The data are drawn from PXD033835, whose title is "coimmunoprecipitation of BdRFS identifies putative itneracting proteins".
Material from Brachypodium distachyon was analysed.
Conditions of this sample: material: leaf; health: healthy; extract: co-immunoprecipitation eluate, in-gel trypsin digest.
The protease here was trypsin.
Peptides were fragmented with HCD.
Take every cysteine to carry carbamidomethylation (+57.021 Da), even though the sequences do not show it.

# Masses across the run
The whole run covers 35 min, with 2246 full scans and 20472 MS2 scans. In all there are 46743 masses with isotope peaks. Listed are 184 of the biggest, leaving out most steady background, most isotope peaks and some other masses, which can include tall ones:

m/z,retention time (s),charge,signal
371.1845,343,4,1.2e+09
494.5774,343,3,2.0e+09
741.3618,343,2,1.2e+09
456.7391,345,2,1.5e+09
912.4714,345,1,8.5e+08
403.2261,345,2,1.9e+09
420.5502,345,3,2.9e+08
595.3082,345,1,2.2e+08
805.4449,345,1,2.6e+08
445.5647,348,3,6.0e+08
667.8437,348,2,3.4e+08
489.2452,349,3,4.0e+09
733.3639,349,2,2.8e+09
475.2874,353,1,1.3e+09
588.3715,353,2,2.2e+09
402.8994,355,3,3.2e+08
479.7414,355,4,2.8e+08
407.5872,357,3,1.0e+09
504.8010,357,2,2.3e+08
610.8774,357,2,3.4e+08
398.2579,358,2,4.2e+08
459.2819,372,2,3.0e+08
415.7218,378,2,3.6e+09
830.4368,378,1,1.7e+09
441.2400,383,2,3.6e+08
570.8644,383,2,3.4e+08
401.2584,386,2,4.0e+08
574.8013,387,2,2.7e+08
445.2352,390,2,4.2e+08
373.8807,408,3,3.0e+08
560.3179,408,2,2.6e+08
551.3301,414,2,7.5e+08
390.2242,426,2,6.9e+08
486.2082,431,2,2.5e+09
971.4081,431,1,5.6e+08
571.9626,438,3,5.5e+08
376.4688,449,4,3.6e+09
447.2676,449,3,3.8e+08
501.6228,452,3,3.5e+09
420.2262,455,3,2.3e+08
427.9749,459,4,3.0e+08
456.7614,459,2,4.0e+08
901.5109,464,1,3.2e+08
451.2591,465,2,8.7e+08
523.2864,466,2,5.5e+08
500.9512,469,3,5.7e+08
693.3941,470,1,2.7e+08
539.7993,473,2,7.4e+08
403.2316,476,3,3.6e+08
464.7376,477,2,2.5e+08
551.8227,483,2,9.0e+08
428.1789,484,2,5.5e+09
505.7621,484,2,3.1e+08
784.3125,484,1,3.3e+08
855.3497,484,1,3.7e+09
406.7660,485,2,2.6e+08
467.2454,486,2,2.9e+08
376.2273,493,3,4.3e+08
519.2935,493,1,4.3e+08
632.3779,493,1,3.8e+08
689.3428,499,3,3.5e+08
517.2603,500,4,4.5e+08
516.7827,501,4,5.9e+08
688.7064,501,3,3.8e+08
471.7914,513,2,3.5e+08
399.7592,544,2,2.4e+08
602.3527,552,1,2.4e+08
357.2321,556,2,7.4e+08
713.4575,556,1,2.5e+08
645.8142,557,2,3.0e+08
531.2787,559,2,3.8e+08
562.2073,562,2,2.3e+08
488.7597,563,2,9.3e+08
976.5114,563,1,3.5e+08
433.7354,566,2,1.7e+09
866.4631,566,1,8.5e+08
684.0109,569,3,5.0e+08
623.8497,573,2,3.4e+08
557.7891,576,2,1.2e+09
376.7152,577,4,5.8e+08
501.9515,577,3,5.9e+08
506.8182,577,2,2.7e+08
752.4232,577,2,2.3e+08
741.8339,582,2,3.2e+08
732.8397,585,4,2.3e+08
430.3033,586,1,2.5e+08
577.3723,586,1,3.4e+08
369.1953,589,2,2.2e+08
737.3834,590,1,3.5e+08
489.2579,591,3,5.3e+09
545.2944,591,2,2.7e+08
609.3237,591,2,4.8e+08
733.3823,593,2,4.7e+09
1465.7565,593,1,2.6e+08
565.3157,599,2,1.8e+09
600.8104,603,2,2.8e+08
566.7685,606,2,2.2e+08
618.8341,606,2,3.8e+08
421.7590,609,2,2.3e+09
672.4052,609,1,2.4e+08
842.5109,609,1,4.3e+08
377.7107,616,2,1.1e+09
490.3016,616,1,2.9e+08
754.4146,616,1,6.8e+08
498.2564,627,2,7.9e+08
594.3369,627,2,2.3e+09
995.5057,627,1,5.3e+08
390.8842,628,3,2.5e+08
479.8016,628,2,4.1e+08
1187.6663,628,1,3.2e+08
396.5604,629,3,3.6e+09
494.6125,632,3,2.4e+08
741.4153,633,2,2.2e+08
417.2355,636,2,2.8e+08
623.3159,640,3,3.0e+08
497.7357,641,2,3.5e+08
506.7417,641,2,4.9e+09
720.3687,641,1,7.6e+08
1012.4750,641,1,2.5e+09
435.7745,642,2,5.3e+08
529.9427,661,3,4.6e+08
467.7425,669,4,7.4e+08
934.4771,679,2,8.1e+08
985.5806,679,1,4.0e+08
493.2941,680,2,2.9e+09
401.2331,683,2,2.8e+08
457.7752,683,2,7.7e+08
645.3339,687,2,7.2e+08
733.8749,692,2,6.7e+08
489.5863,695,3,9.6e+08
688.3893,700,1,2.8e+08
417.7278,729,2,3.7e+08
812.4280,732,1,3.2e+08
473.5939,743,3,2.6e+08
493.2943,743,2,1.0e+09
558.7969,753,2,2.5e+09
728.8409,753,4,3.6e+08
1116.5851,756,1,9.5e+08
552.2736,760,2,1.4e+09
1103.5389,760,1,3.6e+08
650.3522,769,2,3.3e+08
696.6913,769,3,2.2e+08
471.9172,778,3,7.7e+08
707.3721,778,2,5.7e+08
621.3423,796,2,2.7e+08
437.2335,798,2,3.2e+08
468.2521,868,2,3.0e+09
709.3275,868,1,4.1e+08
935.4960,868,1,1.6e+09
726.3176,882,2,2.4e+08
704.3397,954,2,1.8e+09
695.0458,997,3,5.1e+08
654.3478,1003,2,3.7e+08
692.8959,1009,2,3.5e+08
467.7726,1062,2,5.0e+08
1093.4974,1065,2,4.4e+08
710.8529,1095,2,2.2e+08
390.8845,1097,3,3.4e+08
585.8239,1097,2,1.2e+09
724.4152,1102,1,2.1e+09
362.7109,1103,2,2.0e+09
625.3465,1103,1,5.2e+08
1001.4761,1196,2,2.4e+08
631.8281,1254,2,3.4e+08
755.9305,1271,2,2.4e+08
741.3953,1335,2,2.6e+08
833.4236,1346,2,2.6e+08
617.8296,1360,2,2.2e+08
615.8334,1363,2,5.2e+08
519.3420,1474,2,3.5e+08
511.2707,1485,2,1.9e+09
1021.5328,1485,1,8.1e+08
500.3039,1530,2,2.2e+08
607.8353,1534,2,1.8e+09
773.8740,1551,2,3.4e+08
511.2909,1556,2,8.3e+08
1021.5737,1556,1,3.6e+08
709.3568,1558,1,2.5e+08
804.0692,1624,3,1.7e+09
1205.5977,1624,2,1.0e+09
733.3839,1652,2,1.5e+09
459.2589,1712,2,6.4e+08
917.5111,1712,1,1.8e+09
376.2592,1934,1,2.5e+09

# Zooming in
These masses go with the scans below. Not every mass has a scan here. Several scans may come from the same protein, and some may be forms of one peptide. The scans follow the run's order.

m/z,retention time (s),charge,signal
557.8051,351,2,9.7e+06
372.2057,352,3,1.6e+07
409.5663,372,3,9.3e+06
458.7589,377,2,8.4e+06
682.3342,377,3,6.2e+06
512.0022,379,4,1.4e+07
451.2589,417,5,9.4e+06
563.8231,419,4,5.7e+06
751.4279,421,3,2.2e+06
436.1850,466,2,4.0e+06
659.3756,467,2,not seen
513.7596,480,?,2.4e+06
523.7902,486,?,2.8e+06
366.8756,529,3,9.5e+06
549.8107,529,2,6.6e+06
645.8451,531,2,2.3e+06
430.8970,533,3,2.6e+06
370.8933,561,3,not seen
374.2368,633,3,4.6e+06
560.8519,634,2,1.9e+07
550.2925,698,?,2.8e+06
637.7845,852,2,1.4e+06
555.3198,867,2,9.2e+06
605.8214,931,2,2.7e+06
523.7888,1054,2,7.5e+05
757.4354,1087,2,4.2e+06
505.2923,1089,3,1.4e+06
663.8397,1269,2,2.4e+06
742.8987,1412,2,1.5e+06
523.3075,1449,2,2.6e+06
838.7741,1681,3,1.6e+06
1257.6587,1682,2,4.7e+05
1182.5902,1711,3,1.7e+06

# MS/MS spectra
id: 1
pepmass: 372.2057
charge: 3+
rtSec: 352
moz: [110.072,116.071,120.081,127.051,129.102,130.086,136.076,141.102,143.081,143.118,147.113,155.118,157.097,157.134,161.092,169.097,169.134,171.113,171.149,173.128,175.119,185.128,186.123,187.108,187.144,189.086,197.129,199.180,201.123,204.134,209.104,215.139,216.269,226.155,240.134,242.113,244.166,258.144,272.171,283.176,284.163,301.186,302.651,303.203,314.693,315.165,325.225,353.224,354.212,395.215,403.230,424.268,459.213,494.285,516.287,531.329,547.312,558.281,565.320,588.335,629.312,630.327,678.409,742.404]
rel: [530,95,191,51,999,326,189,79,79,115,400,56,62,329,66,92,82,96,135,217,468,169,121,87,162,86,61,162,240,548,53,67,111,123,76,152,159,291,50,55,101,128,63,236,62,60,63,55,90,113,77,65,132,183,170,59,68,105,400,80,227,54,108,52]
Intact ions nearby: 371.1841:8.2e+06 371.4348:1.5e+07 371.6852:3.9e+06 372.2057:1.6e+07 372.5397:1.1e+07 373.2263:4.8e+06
Annotation: 110.072 [imm H] | 157.134 [a2] | 175.119 [y1] | 185.128 [b2] | 244.166 [a3] | 315.165 [y5^2] | 395.215 [y3-64] | 459.213 [y3] | 494.285 [y4-64] | 558.281 [y4] | 565.320 [y5-64] | 629.312 [y5] | 678.409 [y6-64] | 742.404 [y6]
Proposed sequence: LASTIAVHM(+15.99)R
Probability: 99%
From: Large ribosomal subunit protein uL13c (LOC100835720, I1HRK1)

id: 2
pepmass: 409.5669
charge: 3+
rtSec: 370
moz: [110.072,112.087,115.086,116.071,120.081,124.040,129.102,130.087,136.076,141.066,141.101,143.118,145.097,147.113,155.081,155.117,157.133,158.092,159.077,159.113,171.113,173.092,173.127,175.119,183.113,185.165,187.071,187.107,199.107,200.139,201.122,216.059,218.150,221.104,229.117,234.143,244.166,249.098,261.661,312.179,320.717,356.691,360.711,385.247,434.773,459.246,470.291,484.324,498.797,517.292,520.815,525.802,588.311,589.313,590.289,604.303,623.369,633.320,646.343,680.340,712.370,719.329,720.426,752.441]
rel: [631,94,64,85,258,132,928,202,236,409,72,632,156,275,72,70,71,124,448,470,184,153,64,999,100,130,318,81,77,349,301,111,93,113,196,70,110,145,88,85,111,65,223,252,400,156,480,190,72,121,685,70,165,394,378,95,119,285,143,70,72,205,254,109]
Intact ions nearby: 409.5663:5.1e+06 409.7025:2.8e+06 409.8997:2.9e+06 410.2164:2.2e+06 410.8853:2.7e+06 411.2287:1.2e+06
Annotation: 112.087 [imm R-17] | 158.092 [y1-17] | 159.077 [a2] | 175.119 [y1] | 187.071 [b2] | 320.717 [y5^2] | 434.773 [y7^2] | 470.291 [y8^2] | 484.324 [y4] | 520.815 [y9^2] | 752.441 [y6-17]
Proposed sequence: GETAVERPLVR
Probability: 95%
From: Protein disulfide-isomerase (LOC100846545, I1IMR6)

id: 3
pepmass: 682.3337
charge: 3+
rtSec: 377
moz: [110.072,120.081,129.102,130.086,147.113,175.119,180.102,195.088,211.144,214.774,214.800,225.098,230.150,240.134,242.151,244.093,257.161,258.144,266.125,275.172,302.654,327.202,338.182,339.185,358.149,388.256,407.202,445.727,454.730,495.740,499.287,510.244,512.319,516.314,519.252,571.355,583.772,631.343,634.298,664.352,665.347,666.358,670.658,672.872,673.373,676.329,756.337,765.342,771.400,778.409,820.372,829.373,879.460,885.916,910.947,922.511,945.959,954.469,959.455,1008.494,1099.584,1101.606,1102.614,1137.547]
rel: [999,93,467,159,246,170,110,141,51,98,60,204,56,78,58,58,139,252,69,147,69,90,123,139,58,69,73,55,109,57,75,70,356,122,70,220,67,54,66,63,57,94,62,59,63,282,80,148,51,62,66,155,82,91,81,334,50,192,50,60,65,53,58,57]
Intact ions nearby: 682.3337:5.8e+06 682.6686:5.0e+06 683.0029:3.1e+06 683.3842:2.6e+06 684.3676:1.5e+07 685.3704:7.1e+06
Annotation: 110.072 [imm H] | 120.081 [imm F] | 129.102 [y1-18] | 130.086 [y1-17] | 147.113 [y1] | 225.098 [b2] | 242.151 [internal QL] | 244.093 [internal DQ] | 257.161 [y2-18] | 258.144 [y2-17] | 275.172 [y2] | 388.256 [y3] | 445.727 [b9-18^2] | 454.730 [b9^2] | 499.287 [y4-17] | 510.244 [b10-18^2] | 516.314 [y4] | 519.252 [b10^2] | 583.772 [b11^2] | 631.343 [y5] | 634.298 [b12^2] | 676.329 [parent-18^3] | 756.337 [b14-18^2] | 765.342 [b14^2] | 778.409 [y6] | 820.372 [b15-18^2] | 829.373 [b15^2] | 879.460 [y7] | 885.916 [b16^2] | 910.947 [y16^2] | 945.959 [y17-17^2] | 954.469 [y17^2] | 1008.494 [y8] | 1137.547 [y9]
Proposed sequence: HSGRPGGMKEETFDQLQK
Probability: 99%
From: Large ribosomal subunit protein uL13c (LOC100835720, I1HRK1)

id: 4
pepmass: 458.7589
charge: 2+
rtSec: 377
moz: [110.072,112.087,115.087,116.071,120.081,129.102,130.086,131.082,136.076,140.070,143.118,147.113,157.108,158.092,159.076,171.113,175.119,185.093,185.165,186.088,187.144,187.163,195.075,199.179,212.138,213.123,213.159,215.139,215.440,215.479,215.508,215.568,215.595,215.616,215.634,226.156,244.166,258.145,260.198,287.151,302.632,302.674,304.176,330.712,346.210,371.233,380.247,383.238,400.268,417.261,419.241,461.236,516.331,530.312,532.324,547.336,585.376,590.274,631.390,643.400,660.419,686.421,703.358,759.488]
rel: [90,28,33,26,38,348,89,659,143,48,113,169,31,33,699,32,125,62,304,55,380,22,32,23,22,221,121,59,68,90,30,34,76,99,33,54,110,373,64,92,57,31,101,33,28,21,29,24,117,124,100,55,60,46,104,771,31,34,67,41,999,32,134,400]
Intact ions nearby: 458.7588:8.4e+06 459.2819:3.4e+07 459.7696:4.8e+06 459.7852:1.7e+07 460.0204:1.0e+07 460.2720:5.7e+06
Annotation: nothing assigned
Proposed sequence: no peptide assigned
Seems to contain ions of: SAVLFRPK, charge 2, m/z 459.28; its peaks: 147.113 [y1] | 159.076 [b2] | 244.166 [y2] | 258.145 [b3] | 400.268 [y3] | 547.336 [y4] | 660.419 [y5] | 759.488 [y6]

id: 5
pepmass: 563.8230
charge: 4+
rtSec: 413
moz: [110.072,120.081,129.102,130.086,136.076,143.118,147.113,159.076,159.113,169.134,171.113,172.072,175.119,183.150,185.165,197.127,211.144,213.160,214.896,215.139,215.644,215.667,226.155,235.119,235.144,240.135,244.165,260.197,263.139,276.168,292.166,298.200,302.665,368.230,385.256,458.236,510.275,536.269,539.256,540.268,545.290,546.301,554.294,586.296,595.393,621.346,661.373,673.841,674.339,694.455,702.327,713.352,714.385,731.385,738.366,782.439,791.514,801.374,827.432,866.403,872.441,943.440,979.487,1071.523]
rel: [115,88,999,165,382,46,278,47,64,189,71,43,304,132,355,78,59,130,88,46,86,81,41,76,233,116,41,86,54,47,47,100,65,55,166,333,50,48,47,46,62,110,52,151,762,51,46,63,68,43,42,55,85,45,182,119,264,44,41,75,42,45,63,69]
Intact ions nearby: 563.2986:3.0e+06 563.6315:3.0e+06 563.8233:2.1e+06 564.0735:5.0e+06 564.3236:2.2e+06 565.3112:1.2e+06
Annotation: 110.072 [imm H] | 136.076 [imm Y] | 175.119 [y1] | 235.144 [a2] | 263.139 [b2] | 298.200 [y5^2] | 368.230 [y3-17] | 385.256 [y3] | 595.393 [y5] | 621.346 [y17^3] | 661.373 [internal PHVAQK] | 694.455 [y6] | 731.385 [b13^2] | 791.514 [y7]
Proposed sequence: VYKGSEHPHVAQKPVPLPIR
Probability: 90%
From: Large ribosomal subunit protein uL13c (LOC100835720, I1HRK1)

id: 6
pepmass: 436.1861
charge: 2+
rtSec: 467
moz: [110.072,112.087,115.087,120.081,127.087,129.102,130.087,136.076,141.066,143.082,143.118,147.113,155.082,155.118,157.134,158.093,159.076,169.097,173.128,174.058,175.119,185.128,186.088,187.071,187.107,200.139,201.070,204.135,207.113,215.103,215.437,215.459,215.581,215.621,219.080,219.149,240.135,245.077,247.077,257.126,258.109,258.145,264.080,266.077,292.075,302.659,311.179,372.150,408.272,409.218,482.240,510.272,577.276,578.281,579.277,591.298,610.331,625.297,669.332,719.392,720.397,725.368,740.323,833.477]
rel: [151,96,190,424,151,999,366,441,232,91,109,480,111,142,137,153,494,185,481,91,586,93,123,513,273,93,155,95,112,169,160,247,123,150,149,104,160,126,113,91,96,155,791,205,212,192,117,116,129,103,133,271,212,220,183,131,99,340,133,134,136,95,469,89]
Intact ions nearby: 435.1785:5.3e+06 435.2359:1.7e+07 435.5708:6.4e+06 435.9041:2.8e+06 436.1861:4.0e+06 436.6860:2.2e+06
Annotation: 112.087 [imm R-17] | 120.081 [imm F] | 158.093 [y1-17] | 175.119 [y1] | 219.080 [a2] | 247.077 [b2] | 409.218 [y3] | 510.272 [y4] | 625.297 [y5] | 740.323 [y6]
Proposed sequence: MDDTFSR
Probability: 95%
From: Peroxidase (LOC100840693, I1J3Q5)

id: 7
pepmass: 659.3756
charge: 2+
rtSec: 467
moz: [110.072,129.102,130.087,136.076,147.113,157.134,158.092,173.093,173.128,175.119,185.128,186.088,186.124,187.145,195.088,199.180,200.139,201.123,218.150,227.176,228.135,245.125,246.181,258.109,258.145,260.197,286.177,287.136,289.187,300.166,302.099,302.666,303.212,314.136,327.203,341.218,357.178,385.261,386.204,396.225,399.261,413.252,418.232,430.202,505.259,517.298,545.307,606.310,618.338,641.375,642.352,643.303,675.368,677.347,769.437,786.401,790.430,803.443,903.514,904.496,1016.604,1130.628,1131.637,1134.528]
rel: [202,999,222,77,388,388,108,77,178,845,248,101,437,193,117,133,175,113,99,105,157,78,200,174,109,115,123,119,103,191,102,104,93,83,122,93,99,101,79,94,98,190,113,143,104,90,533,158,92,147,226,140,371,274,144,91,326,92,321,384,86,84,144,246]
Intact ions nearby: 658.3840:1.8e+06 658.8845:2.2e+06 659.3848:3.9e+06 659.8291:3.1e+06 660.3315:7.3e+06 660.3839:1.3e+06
Annotation: nothing assigned
Proposed sequence: no reliable match
Seems to contain ions of: GKNIIIATGSDVK, charge 2, m/z 658.39; its peaks: 147.113 [y1] | 186.124 [b2] | 246.181 [y2] | 300.166 [b3] | 413.252 [b4] | 505.259 [y5] | 606.310 [y6] | 677.347 [y7] | 790.430 [y8] | 903.514 [y9] | 1016.604 [y10]

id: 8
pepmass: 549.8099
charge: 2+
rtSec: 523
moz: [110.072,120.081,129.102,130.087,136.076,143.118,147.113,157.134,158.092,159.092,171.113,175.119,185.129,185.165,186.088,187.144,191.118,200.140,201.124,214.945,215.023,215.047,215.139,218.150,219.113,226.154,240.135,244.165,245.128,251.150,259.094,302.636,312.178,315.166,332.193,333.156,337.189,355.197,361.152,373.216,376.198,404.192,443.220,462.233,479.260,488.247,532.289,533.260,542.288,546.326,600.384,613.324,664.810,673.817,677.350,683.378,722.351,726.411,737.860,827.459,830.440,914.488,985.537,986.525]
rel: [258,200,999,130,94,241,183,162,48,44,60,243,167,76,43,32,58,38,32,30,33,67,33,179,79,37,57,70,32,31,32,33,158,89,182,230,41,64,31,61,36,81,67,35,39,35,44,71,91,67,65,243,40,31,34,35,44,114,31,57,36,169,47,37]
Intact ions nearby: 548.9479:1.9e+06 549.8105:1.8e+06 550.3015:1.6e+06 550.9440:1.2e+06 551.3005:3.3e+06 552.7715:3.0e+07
Against scan 1, this peptide measures about 15.99 Da lighter. Shared peaks include that scan's b2 and y1. Moved by the same mass: scan 1's y3 to 443.220, y4 to 542.288, y5 to 613.324, y6 to 726.411.
Annotation: 110.072 [imm H] | 157.134 [a2] | 158.092 [y1-17] | 175.119 [y1] | 185.129 [b2] | 244.165 [a3] | 355.197 [b4-18] | 443.220 [y3] | 542.288 [y4] | 613.324 [y5] | 726.411 [y6] | 827.459 [y7] | 914.488 [y8] | 985.537 [y9]
Proposed sequence: LASTIAVHMR
Probability: 99%
From: Large ribosomal subunit protein uL13c (LOC100835720, I1HRK1)

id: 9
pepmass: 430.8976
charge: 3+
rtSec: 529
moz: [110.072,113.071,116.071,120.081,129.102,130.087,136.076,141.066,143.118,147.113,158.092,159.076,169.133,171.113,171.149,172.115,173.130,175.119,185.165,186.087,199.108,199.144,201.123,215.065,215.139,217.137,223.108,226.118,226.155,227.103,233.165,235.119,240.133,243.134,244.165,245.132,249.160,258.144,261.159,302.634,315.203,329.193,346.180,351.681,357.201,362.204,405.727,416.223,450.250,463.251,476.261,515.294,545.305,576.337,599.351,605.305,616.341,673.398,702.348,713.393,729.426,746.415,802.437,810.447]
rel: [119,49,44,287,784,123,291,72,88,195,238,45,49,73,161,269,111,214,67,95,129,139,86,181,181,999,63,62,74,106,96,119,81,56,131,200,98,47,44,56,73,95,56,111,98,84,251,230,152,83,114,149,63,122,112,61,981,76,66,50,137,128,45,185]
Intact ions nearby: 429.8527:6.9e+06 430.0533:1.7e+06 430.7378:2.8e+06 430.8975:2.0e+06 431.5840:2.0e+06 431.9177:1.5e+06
Annotation: 136.076 [imm Y] | 158.092 [y1-17] | 175.119 [y1] | 249.160 [a2] | 450.250 [y7^2] | 545.305 [y4] | 673.398 [y5] | 802.437 [y6]
Proposed sequence: LYDPEKEQLR
Probability: 90%
From: a variant or close relative of ubiquitinyl hydrolase 1 (LOC100834129, I1IIC2)
Another precursor seems to contribute: MITVSGPR, charge 2, m/z 430.74; its peaks: 245.132 [b2] | 329.193 [y3] | 346.180 [b3] | 416.223 [y4] | 515.294 [y5] | 616.341 [y6] | 729.426 [y7]

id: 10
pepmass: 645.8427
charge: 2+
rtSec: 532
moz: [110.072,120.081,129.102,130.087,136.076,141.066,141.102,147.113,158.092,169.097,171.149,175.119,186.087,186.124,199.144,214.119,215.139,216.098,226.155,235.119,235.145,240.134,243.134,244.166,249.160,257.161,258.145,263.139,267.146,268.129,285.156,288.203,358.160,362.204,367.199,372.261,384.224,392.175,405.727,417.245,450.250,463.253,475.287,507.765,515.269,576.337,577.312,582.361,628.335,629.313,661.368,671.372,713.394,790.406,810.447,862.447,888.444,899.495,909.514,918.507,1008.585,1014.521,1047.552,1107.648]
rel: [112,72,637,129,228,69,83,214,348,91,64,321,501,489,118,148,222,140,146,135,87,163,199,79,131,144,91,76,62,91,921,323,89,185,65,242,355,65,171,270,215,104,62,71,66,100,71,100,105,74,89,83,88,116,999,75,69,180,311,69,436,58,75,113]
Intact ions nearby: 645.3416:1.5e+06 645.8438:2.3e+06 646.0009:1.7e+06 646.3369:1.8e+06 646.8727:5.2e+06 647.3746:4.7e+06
Annotation: 129.102 [y1-18] | 130.087 [y1-17] | 147.113 [y1] | 215.139 [a2] | 243.134 [b2] | 257.161 [y2-18] | 258.145 [y2-17] | 362.204 [y3] | 475.287 [y4] | 515.269 [y8-18^2] | 629.313 [b5] | 661.368 [y5] | 790.406 [y6] | 918.507 [y7] | 1047.552 [y8]
Proposed sequence: LEEKEWISQK via the M+1 peak
Probability: 90%
From: 30S ribosomal protein 3, chloroplastic (LOC100822916, I1IYH9)

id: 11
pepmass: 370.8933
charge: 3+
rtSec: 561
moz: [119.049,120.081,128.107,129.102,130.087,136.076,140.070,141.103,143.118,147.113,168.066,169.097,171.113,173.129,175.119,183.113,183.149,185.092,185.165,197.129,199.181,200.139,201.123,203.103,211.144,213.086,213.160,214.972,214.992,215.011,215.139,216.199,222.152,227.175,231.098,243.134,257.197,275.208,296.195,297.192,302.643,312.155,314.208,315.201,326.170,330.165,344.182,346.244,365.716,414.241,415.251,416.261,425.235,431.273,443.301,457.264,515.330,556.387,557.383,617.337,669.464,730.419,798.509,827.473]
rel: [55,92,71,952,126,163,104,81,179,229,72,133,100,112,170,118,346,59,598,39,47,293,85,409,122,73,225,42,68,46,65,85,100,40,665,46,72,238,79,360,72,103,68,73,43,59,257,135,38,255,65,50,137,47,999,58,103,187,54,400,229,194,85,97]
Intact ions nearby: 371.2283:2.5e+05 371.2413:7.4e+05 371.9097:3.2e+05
Annotation: 143.118 [a2] | 171.113 [b2] | 175.119 [y1] | 365.716 [y6^2] | 414.241 [y7^2] | 431.273 [y3] | 617.337 [y5] | 730.419 [y6] | 827.473 [y7]
Proposed sequence: LGIPLGEQKR
Probability: 90%
From: Uncharacterized protein (LOC100823968, I1HT13)

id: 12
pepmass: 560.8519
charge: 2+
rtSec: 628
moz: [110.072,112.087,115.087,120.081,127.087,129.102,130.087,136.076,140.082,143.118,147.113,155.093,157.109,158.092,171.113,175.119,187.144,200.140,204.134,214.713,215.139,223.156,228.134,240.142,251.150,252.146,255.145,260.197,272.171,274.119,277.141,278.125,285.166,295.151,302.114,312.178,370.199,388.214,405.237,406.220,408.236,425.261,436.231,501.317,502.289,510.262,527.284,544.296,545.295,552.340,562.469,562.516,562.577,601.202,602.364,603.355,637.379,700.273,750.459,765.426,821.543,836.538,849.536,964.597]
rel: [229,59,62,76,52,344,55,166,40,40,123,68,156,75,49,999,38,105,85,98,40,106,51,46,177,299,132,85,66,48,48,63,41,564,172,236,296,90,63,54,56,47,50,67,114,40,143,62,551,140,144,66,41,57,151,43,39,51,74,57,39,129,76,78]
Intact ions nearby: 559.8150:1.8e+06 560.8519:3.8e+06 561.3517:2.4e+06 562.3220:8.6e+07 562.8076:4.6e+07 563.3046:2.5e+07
Annotation: 112.087 [imm R-17] | 157.109 [y1-18] | 158.092 [y1-17] | 175.119 [y1] | 255.145 [y2-17] | 272.171 [y2] | 285.166 [b2] | 425.261 [b8^2] | 552.340 [parent-17^2] | 637.379 [b6] | 750.459 [b7] | 836.538 [y8] | 849.536 [b8] | 964.597 [y9]
Proposed sequence: RQPLAALVPR
Probability: 99%
From: Large ribosomal subunit protein uL13c (LOC100835720, I1HRK1)

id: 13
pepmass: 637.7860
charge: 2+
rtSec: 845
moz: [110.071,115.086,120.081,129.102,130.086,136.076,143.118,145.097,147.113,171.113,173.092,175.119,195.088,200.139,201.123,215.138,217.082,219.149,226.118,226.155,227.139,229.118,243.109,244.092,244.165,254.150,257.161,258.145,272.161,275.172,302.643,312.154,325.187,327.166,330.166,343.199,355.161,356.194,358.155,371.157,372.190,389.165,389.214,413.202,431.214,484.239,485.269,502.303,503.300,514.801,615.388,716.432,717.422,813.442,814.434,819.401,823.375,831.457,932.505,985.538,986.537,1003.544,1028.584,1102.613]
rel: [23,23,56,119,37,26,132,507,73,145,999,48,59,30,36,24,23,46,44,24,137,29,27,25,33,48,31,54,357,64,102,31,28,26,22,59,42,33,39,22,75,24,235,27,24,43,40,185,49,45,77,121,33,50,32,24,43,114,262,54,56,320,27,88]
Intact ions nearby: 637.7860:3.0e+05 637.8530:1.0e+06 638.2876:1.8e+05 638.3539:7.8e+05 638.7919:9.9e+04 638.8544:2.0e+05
Annotation: nothing assigned
Proposed sequence: not identified

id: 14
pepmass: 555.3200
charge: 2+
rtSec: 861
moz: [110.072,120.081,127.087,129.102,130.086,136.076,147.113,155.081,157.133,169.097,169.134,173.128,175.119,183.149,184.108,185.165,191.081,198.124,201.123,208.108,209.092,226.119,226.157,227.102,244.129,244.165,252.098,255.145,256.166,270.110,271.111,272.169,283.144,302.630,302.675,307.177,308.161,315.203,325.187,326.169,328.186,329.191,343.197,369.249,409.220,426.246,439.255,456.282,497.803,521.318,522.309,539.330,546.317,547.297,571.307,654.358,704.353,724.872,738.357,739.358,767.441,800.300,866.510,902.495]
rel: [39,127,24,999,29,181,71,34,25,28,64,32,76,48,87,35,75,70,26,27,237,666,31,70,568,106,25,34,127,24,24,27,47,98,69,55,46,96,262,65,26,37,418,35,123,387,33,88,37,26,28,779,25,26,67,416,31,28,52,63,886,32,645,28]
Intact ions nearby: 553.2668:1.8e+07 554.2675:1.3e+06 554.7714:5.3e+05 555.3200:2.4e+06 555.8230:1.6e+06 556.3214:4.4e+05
Annotation: 127.087 [internal PG-28] | 155.081 [internal PG] | 175.119 [y1] | 226.119 [b2-18] | 227.102 [b2-17] | 244.129 [b2] | 255.145 [y2-17] | 272.169 [y2] | 315.203 [a3] | 325.187 [b3-18] | 326.169 [b3-17] | 328.186 [internal VLD] | 329.191 [y3] | 343.197 [b3] | 409.220 [y4-17] | 426.246 [y4] | 439.255 [b4-17] | 456.282 [b4] | 497.803 [y9^2] | 539.330 [y5] | 546.317 [parent-18^2] | 571.307 [b5] | 654.358 [y6] | 767.441 [y7] | 866.510 [y8]
Proposed sequence: DKVLDLPGPR
Probability: 99%
From: Peroxidase (LOC100840693, I1J3Q5)

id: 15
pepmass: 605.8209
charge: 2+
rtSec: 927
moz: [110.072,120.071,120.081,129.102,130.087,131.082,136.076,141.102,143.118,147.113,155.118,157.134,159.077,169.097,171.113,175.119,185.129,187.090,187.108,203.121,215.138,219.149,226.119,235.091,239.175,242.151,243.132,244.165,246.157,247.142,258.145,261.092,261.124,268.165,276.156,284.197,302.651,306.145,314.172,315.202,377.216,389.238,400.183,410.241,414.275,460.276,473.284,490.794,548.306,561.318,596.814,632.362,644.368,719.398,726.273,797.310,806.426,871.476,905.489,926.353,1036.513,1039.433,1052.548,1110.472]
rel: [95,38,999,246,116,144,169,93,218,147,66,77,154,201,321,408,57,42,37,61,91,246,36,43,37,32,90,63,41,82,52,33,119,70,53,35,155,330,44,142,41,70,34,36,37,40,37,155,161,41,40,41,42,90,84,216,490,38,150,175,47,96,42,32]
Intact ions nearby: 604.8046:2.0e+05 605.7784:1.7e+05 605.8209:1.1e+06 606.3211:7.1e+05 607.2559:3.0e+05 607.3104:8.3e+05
Annotation: 120.081 [imm F] | 129.102 [y1-18] | 130.087 [y1-17] | 131.082 [a2] | 147.113 [y1] | 159.077 [b2] | 258.145 [y2-18] | 276.156 [y2] | 306.145 [b3] | 314.172 [internal ALE] | 389.238 [y3] | 460.276 [y4] | 561.318 [y5] | 596.814 [parent-18^2] | 632.362 [y6] | 719.398 [y7] | 806.426 [y8] | 905.489 [y9] | 1052.548 [y10]
Proposed sequence: SAFVSSATALEK
Probability: 99%
From: Maintenance of Photosystem II under High light 2 C-terminal domain-containing protein (LOC100825081, I1GWT8)

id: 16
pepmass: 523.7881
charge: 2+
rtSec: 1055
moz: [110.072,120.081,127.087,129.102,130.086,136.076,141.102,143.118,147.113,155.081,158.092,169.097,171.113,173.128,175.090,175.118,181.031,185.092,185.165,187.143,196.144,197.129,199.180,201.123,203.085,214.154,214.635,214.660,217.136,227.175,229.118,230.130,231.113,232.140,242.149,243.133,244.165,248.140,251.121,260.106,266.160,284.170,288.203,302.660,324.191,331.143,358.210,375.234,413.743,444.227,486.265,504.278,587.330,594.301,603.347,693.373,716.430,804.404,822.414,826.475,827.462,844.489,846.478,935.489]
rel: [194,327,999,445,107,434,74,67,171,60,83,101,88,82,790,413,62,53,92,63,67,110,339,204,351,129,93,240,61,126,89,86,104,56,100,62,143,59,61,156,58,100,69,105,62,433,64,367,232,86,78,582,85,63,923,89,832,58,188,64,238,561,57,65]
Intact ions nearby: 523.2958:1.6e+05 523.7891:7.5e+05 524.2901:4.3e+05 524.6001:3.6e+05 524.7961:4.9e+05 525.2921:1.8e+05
Annotation: 158.092 [y1-17] | 173.128 [internal SI-28] | 175.090 [a2] | 175.118 [y1] | 201.123 [internal SI] | 203.085 [b2] | 214.154 [internal QL-28] | 229.118 [internal VE] | 242.149 [internal QL] | 260.106 [internal MQ] | 288.203 [y2] | 331.143 [b3] | 358.210 [y3-17] | 375.234 [y3] | 413.743 [y7-18^2] | 444.227 [b4] | 486.265 [y4-18] | 504.278 [y4] | 603.347 [y5] | 716.430 [y6] | 826.475 [y7-18] | 827.462 [y7-17] | 844.489 [y7]
Proposed sequence: AMQLVESIR
Probability: 99%
From: Peroxidase (LOC100840693, I1J3Q5)

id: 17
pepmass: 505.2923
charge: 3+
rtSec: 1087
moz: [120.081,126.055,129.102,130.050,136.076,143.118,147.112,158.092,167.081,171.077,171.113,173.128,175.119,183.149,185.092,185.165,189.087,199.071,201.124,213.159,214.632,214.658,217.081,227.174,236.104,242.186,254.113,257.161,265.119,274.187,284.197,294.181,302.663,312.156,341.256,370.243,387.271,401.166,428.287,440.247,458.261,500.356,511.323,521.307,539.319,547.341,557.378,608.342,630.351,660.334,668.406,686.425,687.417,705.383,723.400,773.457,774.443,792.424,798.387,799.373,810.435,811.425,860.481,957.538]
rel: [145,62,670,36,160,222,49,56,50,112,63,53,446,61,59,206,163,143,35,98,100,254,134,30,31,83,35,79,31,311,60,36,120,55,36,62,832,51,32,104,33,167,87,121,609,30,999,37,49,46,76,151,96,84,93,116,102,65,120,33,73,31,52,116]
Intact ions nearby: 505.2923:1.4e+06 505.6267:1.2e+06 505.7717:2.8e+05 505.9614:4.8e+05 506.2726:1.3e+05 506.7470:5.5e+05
Annotation: 143.118 [internal GI-28] | 158.092 [y1-17] | 167.081 [internal PS-18] | 171.113 [internal GI] | 173.128 [internal SL-28] | 175.119 [y1] | 185.092 [internal PS] | 185.165 [internal LV-28] | 189.087 [a2] | 199.071 [b2-18] | 201.124 [internal SL] | 213.159 [internal LV] | 217.081 [b2] | 227.174 [internal IL] | 242.186 [internal LK] | 257.161 [y2-17] | 274.187 [y2] | 284.197 [internal GIL] | 312.156 [b3-18] | 341.256 [internal LKV] | 370.243 [y3-17] | 387.271 [y3] | 401.166 [internal PSSE] | 428.287 [internal SLKV] | 440.247 [b4-18] | 458.261 [b4] | 500.356 [y4] | 539.319 [b5-18] | 557.378 [y5] | 668.406 [y6-18] | 686.425 [y6] | 723.400 [b7-18] | 773.457 [y7] | 810.435 [b8-18] | 811.425 [b8-17] | 860.481 [y8] | 957.538 [y9]
Proposed sequence: ESLKVPSSEGILVR
Probability: 99%
From: PDZ domain-containing protein (LOC100838681, A0A0Q3J471)

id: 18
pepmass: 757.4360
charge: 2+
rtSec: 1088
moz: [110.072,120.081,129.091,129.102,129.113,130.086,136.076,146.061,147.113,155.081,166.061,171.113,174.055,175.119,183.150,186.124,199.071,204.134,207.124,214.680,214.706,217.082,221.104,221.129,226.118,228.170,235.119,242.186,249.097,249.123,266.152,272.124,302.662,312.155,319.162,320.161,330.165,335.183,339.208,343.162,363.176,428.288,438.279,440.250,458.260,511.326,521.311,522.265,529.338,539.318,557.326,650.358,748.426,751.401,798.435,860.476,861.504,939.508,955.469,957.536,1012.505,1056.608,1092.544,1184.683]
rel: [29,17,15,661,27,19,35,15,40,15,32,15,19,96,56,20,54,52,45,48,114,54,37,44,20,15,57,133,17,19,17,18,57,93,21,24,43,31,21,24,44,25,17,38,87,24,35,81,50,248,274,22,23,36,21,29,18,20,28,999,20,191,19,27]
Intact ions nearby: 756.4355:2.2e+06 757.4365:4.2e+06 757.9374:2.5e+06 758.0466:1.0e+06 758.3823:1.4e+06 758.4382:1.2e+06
Same neutral mass as scan 17, in a different charge state and at about the same time. Shared peaks include scan 17's b2, b4, y1, y8 and y9.
Annotation: 129.113 [imm R] | 171.113 [internal GI] | 175.119 [y1] | 199.071 [b2-18] | 217.082 [b2] | 228.170 [internal KV] | 242.186 [internal LK] | 272.124 [internal PSS] | 312.155 [b3-18] | 330.165 [b3] | 428.288 [internal SLKV] | 440.250 [b4-18] | 458.260 [b4] | 539.318 [b5-18] | 557.326 [b5] | 748.426 [parent-18^2] | 860.476 [y8] | 939.508 [y9-18] | 957.536 [y9] | 1056.608 [y10] | 1184.683 [y11]
Proposed sequence: ESLKVPSSEGILVR
Probability: 90%
From: PDZ domain-containing protein (LOC100838681, A0A0Q3J471)

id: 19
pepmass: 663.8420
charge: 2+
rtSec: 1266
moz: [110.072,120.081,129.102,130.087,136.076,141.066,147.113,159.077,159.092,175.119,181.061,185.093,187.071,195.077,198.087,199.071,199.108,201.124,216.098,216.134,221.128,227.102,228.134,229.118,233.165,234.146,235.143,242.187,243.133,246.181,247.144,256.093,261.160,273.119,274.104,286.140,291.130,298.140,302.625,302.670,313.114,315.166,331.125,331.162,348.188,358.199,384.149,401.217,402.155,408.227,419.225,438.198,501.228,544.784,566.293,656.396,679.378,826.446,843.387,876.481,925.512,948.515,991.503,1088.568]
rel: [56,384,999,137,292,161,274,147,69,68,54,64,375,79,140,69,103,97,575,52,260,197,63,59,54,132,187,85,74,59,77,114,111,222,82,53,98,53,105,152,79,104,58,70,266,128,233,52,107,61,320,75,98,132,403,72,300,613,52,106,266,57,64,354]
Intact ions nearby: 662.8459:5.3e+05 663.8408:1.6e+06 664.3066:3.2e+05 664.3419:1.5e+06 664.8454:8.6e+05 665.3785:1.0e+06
Annotation: 120.081 [imm F] | 129.102 [y1-18] | 130.087 [y1-17] | 147.113 [y1] | 159.077 [a2] | 187.071 [b2] | 198.087 [internal SQ-18] | 216.098 [internal SQ] | 216.134 [y2-18] | 228.134 [internal QV] | 233.165 [internal FL-28] | 234.146 [y2] | 247.144 [internal VF] | 256.093 [b3-18] | 261.160 [internal FL] | 273.119 [internal ANS] | 274.104 [b3] | 313.114 [internal DSQ-18] | 315.166 [internal SQV] | 331.125 [internal DSQ] | 331.162 [y3-17] | 348.188 [y3] | 384.149 [b4-18] | 401.217 [y4-18] | 408.227 [internal FLF] | 419.225 [y4] | 501.228 [b5] | 566.293 [y5] | 679.378 [y6] | 826.446 [y7] | 925.512 [y8]
Proposed sequence: ADSQVFLFANSK
Probability: 99%
From: TRASH domain-containing protein (LOC100832938, I1HSS3)

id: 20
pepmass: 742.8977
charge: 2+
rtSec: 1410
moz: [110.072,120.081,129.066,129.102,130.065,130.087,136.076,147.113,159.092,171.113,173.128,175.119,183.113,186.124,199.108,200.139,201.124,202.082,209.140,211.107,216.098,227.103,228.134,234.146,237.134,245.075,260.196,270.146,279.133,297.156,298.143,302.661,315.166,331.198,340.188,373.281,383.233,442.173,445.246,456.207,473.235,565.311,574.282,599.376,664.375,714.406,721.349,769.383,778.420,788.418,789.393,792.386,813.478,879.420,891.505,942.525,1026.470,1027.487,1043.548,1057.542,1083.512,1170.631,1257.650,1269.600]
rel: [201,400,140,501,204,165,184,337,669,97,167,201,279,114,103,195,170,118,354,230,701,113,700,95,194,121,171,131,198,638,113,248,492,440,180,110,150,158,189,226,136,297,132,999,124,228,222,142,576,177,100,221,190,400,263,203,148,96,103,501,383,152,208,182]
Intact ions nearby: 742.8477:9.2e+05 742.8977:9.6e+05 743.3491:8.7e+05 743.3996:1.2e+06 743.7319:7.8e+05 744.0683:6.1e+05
Annotation: 129.102 [y1-18] | 130.087 [y1-17] | 147.113 [y1] | 200.139 [a2] | 211.107 [b2-17] | 228.134 [b2] | 260.196 [y2] | 297.156 [b3-18] | 298.143 [b3-17] | 315.166 [b3] | 340.188 [internal PEL] | 373.281 [y3] | 599.376 [y5] | 714.406 [y6] | 813.478 [y7] | 942.525 [y8] | 1057.542 [y9] | 1170.631 [y10] | 1257.650 [y11]
Proposed sequence: LNSLDEVDPELLK
Probability: 99%
From: Uncharacterized protein (LOC100823968, I1HT13)
Another precursor seems to contribute: GKESAPAQPTAADLINVYNIR, charge 3, m/z 743.40; its peaks: 175.119 [y1] | 186.124 [b2] | 473.235 [b5] | 565.311 [y4] | 664.375 [y5] | 769.383 [b8] | 778.420 [y6] | 891.505 [y7]

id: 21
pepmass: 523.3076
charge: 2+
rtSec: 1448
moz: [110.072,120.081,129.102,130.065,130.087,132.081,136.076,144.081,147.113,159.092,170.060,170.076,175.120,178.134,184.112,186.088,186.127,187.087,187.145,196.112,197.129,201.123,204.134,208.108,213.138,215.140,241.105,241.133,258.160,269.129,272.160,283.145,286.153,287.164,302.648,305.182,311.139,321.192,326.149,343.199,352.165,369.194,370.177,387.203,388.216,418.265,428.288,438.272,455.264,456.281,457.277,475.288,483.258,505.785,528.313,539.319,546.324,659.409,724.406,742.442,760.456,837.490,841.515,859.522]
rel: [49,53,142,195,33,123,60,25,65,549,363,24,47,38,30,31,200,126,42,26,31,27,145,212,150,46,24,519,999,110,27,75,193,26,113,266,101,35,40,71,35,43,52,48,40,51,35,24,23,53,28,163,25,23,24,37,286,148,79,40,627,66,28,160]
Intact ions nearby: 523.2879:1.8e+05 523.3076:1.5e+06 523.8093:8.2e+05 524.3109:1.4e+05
Annotation: 129.102 [y1-18] | 130.087 [y1-17] | 147.113 [y1] | 159.092 [imm W] | 187.145 [internal TL-28] | 197.129 [internal TL-18] | 201.123 [internal VT] | 204.134 [y2] | 215.140 [internal TL] | 258.160 [a2] | 272.160 [internal GLT] | 286.153 [b2] | 305.182 [y3] | 343.199 [internal TLAG] | 369.194 [b3-18] | 387.203 [b3] | 418.265 [y4] | 457.277 [y5-18] | 475.288 [y5] | 528.313 [y6-18] | 546.324 [y6] | 659.409 [y7] | 742.442 [y8-18] | 760.456 [y8] | 841.515 [y9-18] | 859.522 [y9]
Proposed sequence: WVTLAGLTGK
Probability: 99%
From: Maintenance of Photosystem II under High light 2 C-terminal domain-containing protein (LOC100825081, I1GWT8)

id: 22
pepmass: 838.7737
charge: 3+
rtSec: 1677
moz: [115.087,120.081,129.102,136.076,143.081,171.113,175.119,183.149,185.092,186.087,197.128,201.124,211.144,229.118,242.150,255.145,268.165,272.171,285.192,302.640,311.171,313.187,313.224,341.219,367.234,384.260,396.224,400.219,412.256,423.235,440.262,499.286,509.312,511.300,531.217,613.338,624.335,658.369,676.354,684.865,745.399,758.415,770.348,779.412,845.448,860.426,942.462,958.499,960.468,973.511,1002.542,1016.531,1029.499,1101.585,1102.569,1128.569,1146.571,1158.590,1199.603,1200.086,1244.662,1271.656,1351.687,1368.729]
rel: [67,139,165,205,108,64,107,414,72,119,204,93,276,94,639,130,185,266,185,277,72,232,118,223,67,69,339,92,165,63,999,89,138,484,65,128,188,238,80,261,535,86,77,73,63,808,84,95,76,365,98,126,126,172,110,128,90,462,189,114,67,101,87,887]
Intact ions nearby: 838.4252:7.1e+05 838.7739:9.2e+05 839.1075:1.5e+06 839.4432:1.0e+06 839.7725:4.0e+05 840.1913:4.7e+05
Annotation: 115.087 [a2] | 120.081 [imm F] | 136.076 [imm Y] | 143.081 [b2] | 171.113 [internal AV] | 175.119 [y1] | 183.149 [internal PL-28] | 185.092 [internal PS] | 186.087 [internal GQ] | 197.128 [internal VP] | 201.124 [internal LD-28] | 211.144 [internal PL] | 229.118 [internal LD] | 242.150 [b3] | 255.145 [y2-17] | 268.165 [internal PLG] | 272.171 [y2] | 313.224 [a4] | 341.219 [b4] | 367.234 [internal VPLG] | 384.260 [a5] | 396.224 [internal PLGQ] | 412.256 [b5] | 423.235 [y4-17] | 440.262 [y4] | 499.286 [b6] | 509.312 [internal PLGQL] | 511.300 [y5] | 613.338 [b8] | 624.335 [internal PLGQLD] | 658.369 [y6] | 676.354 [y13-17^2] | 684.865 [y13^2] | 745.399 [y7] | 779.412 [b10-18] | 860.426 [y8] | 942.462 [b11-18] | 960.468 [b11] | 973.511 [y9] | 1029.499 [b12-18] | 1101.585 [y10] | 1128.569 [b13-18] | 1146.571 [b13] | 1158.590 [y11] | 1271.656 [y12] | 1351.687 [y13-17] | 1368.729 [y13]
Proposed sequence: AAVVASGGPSYSVPLGQLDSFAPAPR
Probability: 99%
From: Peroxidase (LOC100840693, I1J3Q5)

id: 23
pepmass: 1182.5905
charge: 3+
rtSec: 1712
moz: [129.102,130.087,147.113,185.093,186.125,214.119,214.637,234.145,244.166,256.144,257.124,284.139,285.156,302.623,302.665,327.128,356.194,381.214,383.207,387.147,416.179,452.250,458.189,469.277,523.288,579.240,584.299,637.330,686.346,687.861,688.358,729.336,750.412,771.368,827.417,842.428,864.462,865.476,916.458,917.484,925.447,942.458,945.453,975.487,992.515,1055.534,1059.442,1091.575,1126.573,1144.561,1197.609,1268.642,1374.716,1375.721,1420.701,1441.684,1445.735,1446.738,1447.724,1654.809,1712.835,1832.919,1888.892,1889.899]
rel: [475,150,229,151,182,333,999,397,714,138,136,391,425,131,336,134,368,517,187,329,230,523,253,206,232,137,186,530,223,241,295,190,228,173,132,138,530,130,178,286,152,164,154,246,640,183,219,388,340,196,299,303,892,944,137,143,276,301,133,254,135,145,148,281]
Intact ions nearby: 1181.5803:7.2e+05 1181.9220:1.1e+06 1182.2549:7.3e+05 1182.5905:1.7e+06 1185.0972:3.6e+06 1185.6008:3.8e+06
Annotation: 129.102 [a2] | 130.087 [y1-17] | 147.113 [y1] | 185.093 [internal PS] | 214.119 [internal AAA] | 234.145 [y2] | 256.144 [internal PW-28] | 257.124 [internal GQA] | 284.139 [internal PW] | 285.156 [b3] | 356.194 [b4] | 381.214 [y3] | 383.207 [internal PWV] | 452.250 [y4] | 458.189 [internal PSSDA] | 469.277 [b5] | 523.288 [y5] | 584.299 [b6] | 637.330 [y6] | 687.861 [y12^2] | 688.358 [y12^2 M+1] | 750.412 [y7] | 771.368 [b16^2] | 827.417 [b8] | 864.462 [y8] | 916.458 [y17^2] | 942.458 [b9] | 975.487 [y9-17] | 992.515 [y9] | 1055.534 [b10] | 1091.575 [y10] | 1126.573 [b11] | 1197.609 [b12] | 1268.642 [b13] | 1374.716 [y12] | 1375.721 [y12 M+1] | 1445.735 [y13] | 1446.738 [y13 M+1] | 1654.809 [b17] | 1888.892 [y18] | 1889.899 [y18 M+1]
Proposed sequence: VGQAIDKDDLAAAGDTLGPSSDAPWVQNINAAFSK via the M+3 peak
Probability: 99%
From: Maintenance of Photosystem II under High light 2 C-terminal domain-containing protein (LOC100825081, I1GWT8)

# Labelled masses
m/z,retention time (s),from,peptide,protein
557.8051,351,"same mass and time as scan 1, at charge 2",LASTIAVHM(+15.99)R,Large ribosomal subunit protein uL13c (I1HRK1)
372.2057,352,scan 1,LASTIAVHM(+15.99)R,Large ribosomal subunit protein uL13c (I1HRK1)
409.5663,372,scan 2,GETAVERPLVR,Protein disulfide-isomerase (I1IMR6)
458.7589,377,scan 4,unknown,-
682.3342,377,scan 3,HSGRPGGMKEETFDQLQK,Large ribosomal subunit protein uL13c (I1HRK1)
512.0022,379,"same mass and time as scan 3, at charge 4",HSGRPGGMKEETFDQLQK,Large ribosomal subunit protein uL13c (I1HRK1)
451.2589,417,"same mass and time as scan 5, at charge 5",VYKGSEHPHVAQKPVPLPIR,Large ribosomal subunit protein uL13c (I1HRK1)
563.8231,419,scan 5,VYKGSEHPHVAQKPVPLPIR,Large ribosomal subunit protein uL13c (I1HRK1)
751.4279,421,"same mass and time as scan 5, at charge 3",VYKGSEHPHVAQKPVPLPIR,Large ribosomal subunit protein uL13c (I1HRK1)
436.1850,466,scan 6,MDDTFSR,Peroxidase (I1J3Q5)
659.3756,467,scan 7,unknown,-
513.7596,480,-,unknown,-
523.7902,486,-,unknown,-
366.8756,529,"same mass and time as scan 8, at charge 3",LASTIAVHMR,Large ribosomal subunit protein uL13c (I1HRK1)
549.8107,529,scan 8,LASTIAVHMR,Large ribosomal subunit protein uL13c (I1HRK1)
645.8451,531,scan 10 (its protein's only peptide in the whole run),LEEKEWISQK via the M+1 peak,"30S ribosomal protein 3, chloroplastic (I1IYH9) (rests on one peptide)"
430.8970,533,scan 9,LYDPEKEQLR,a variant or close relative of ubiquitinyl hydrolase 1 (I1IIC2)
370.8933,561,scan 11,LGIPLGEQKR,Uncharacterized protein (I1HT13)
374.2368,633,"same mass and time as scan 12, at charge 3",RQPLAALVPR,Large ribosomal subunit protein uL13c (I1HRK1)
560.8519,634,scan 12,RQPLAALVPR,Large ribosomal subunit protein uL13c (I1HRK1)
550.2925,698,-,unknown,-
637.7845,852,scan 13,unknown,-
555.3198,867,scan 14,DKVLDLPGPR,Peroxidase (I1J3Q5)
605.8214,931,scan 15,SAFVSSATALEK,Maintenance of Photosystem II under High light 2 C-terminal domain-containing protein (I1GWT8)
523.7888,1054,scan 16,AMQLVESIR,Peroxidase (I1J3Q5)
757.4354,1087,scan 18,ESLKVPSSEGILVR,PDZ domain-containing protein (A0A0Q3J471)
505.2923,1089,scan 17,ESLKVPSSEGILVR,PDZ domain-containing protein (A0A0Q3J471)
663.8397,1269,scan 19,ADSQVFLFANSK,TRASH domain-containing protein (I1HSS3)
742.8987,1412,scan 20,LNSLDEVDPELLK,Uncharacterized protein (I1HT13)
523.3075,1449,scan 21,WVTLAGLTGK,Maintenance of Photosystem II under High light 2 C-terminal domain-containing protein (I1GWT8)
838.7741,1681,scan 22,AAVVASGGPSYSVPLGQLDSFAPAPR,Peroxidase (I1J3Q5)
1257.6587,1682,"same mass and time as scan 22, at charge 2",AAVVASGGPSYSVPLGQLDSFAPAPR,Peroxidase (I1J3Q5)
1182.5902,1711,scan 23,VGQAIDKDDLAAAGDTLGPSSDAPWVQNINAAFSK via the M+3 peak,Maintenance of Photosystem II under High light 2 C-terminal domain-containing protein (I1GWT8)

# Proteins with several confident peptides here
- Scans 1, 3, 5, 8 and 12: 4 peptides of Large ribosomal subunit protein uL13c (LOC100835720, I1HRK1). These scans cover residues 49-58, 106-115, 155-172 and 202-221 of its 229 residues.
- Scans 6, 14, 16 and 22: 4 peptides of Peroxidase (LOC100840693, I1J3Q5). These scans cover residues 101-109, 132-167 and 213-219 of its 338 residues.
- Scans 11 and 20: 2 peptides of Uncharacterized protein (LOC100823968, I1HT13). These scans cover residues 150-162 and 167-176 of its 536 residues.
- Scans 15, 21 and 23: 3 peptides of Maintenance of Photosystem II under High light 2 C-terminal domain-containing protein (LOC100825081, I1GWT8). These scans cover residues 146-180 and 215-236 of its 240 residues.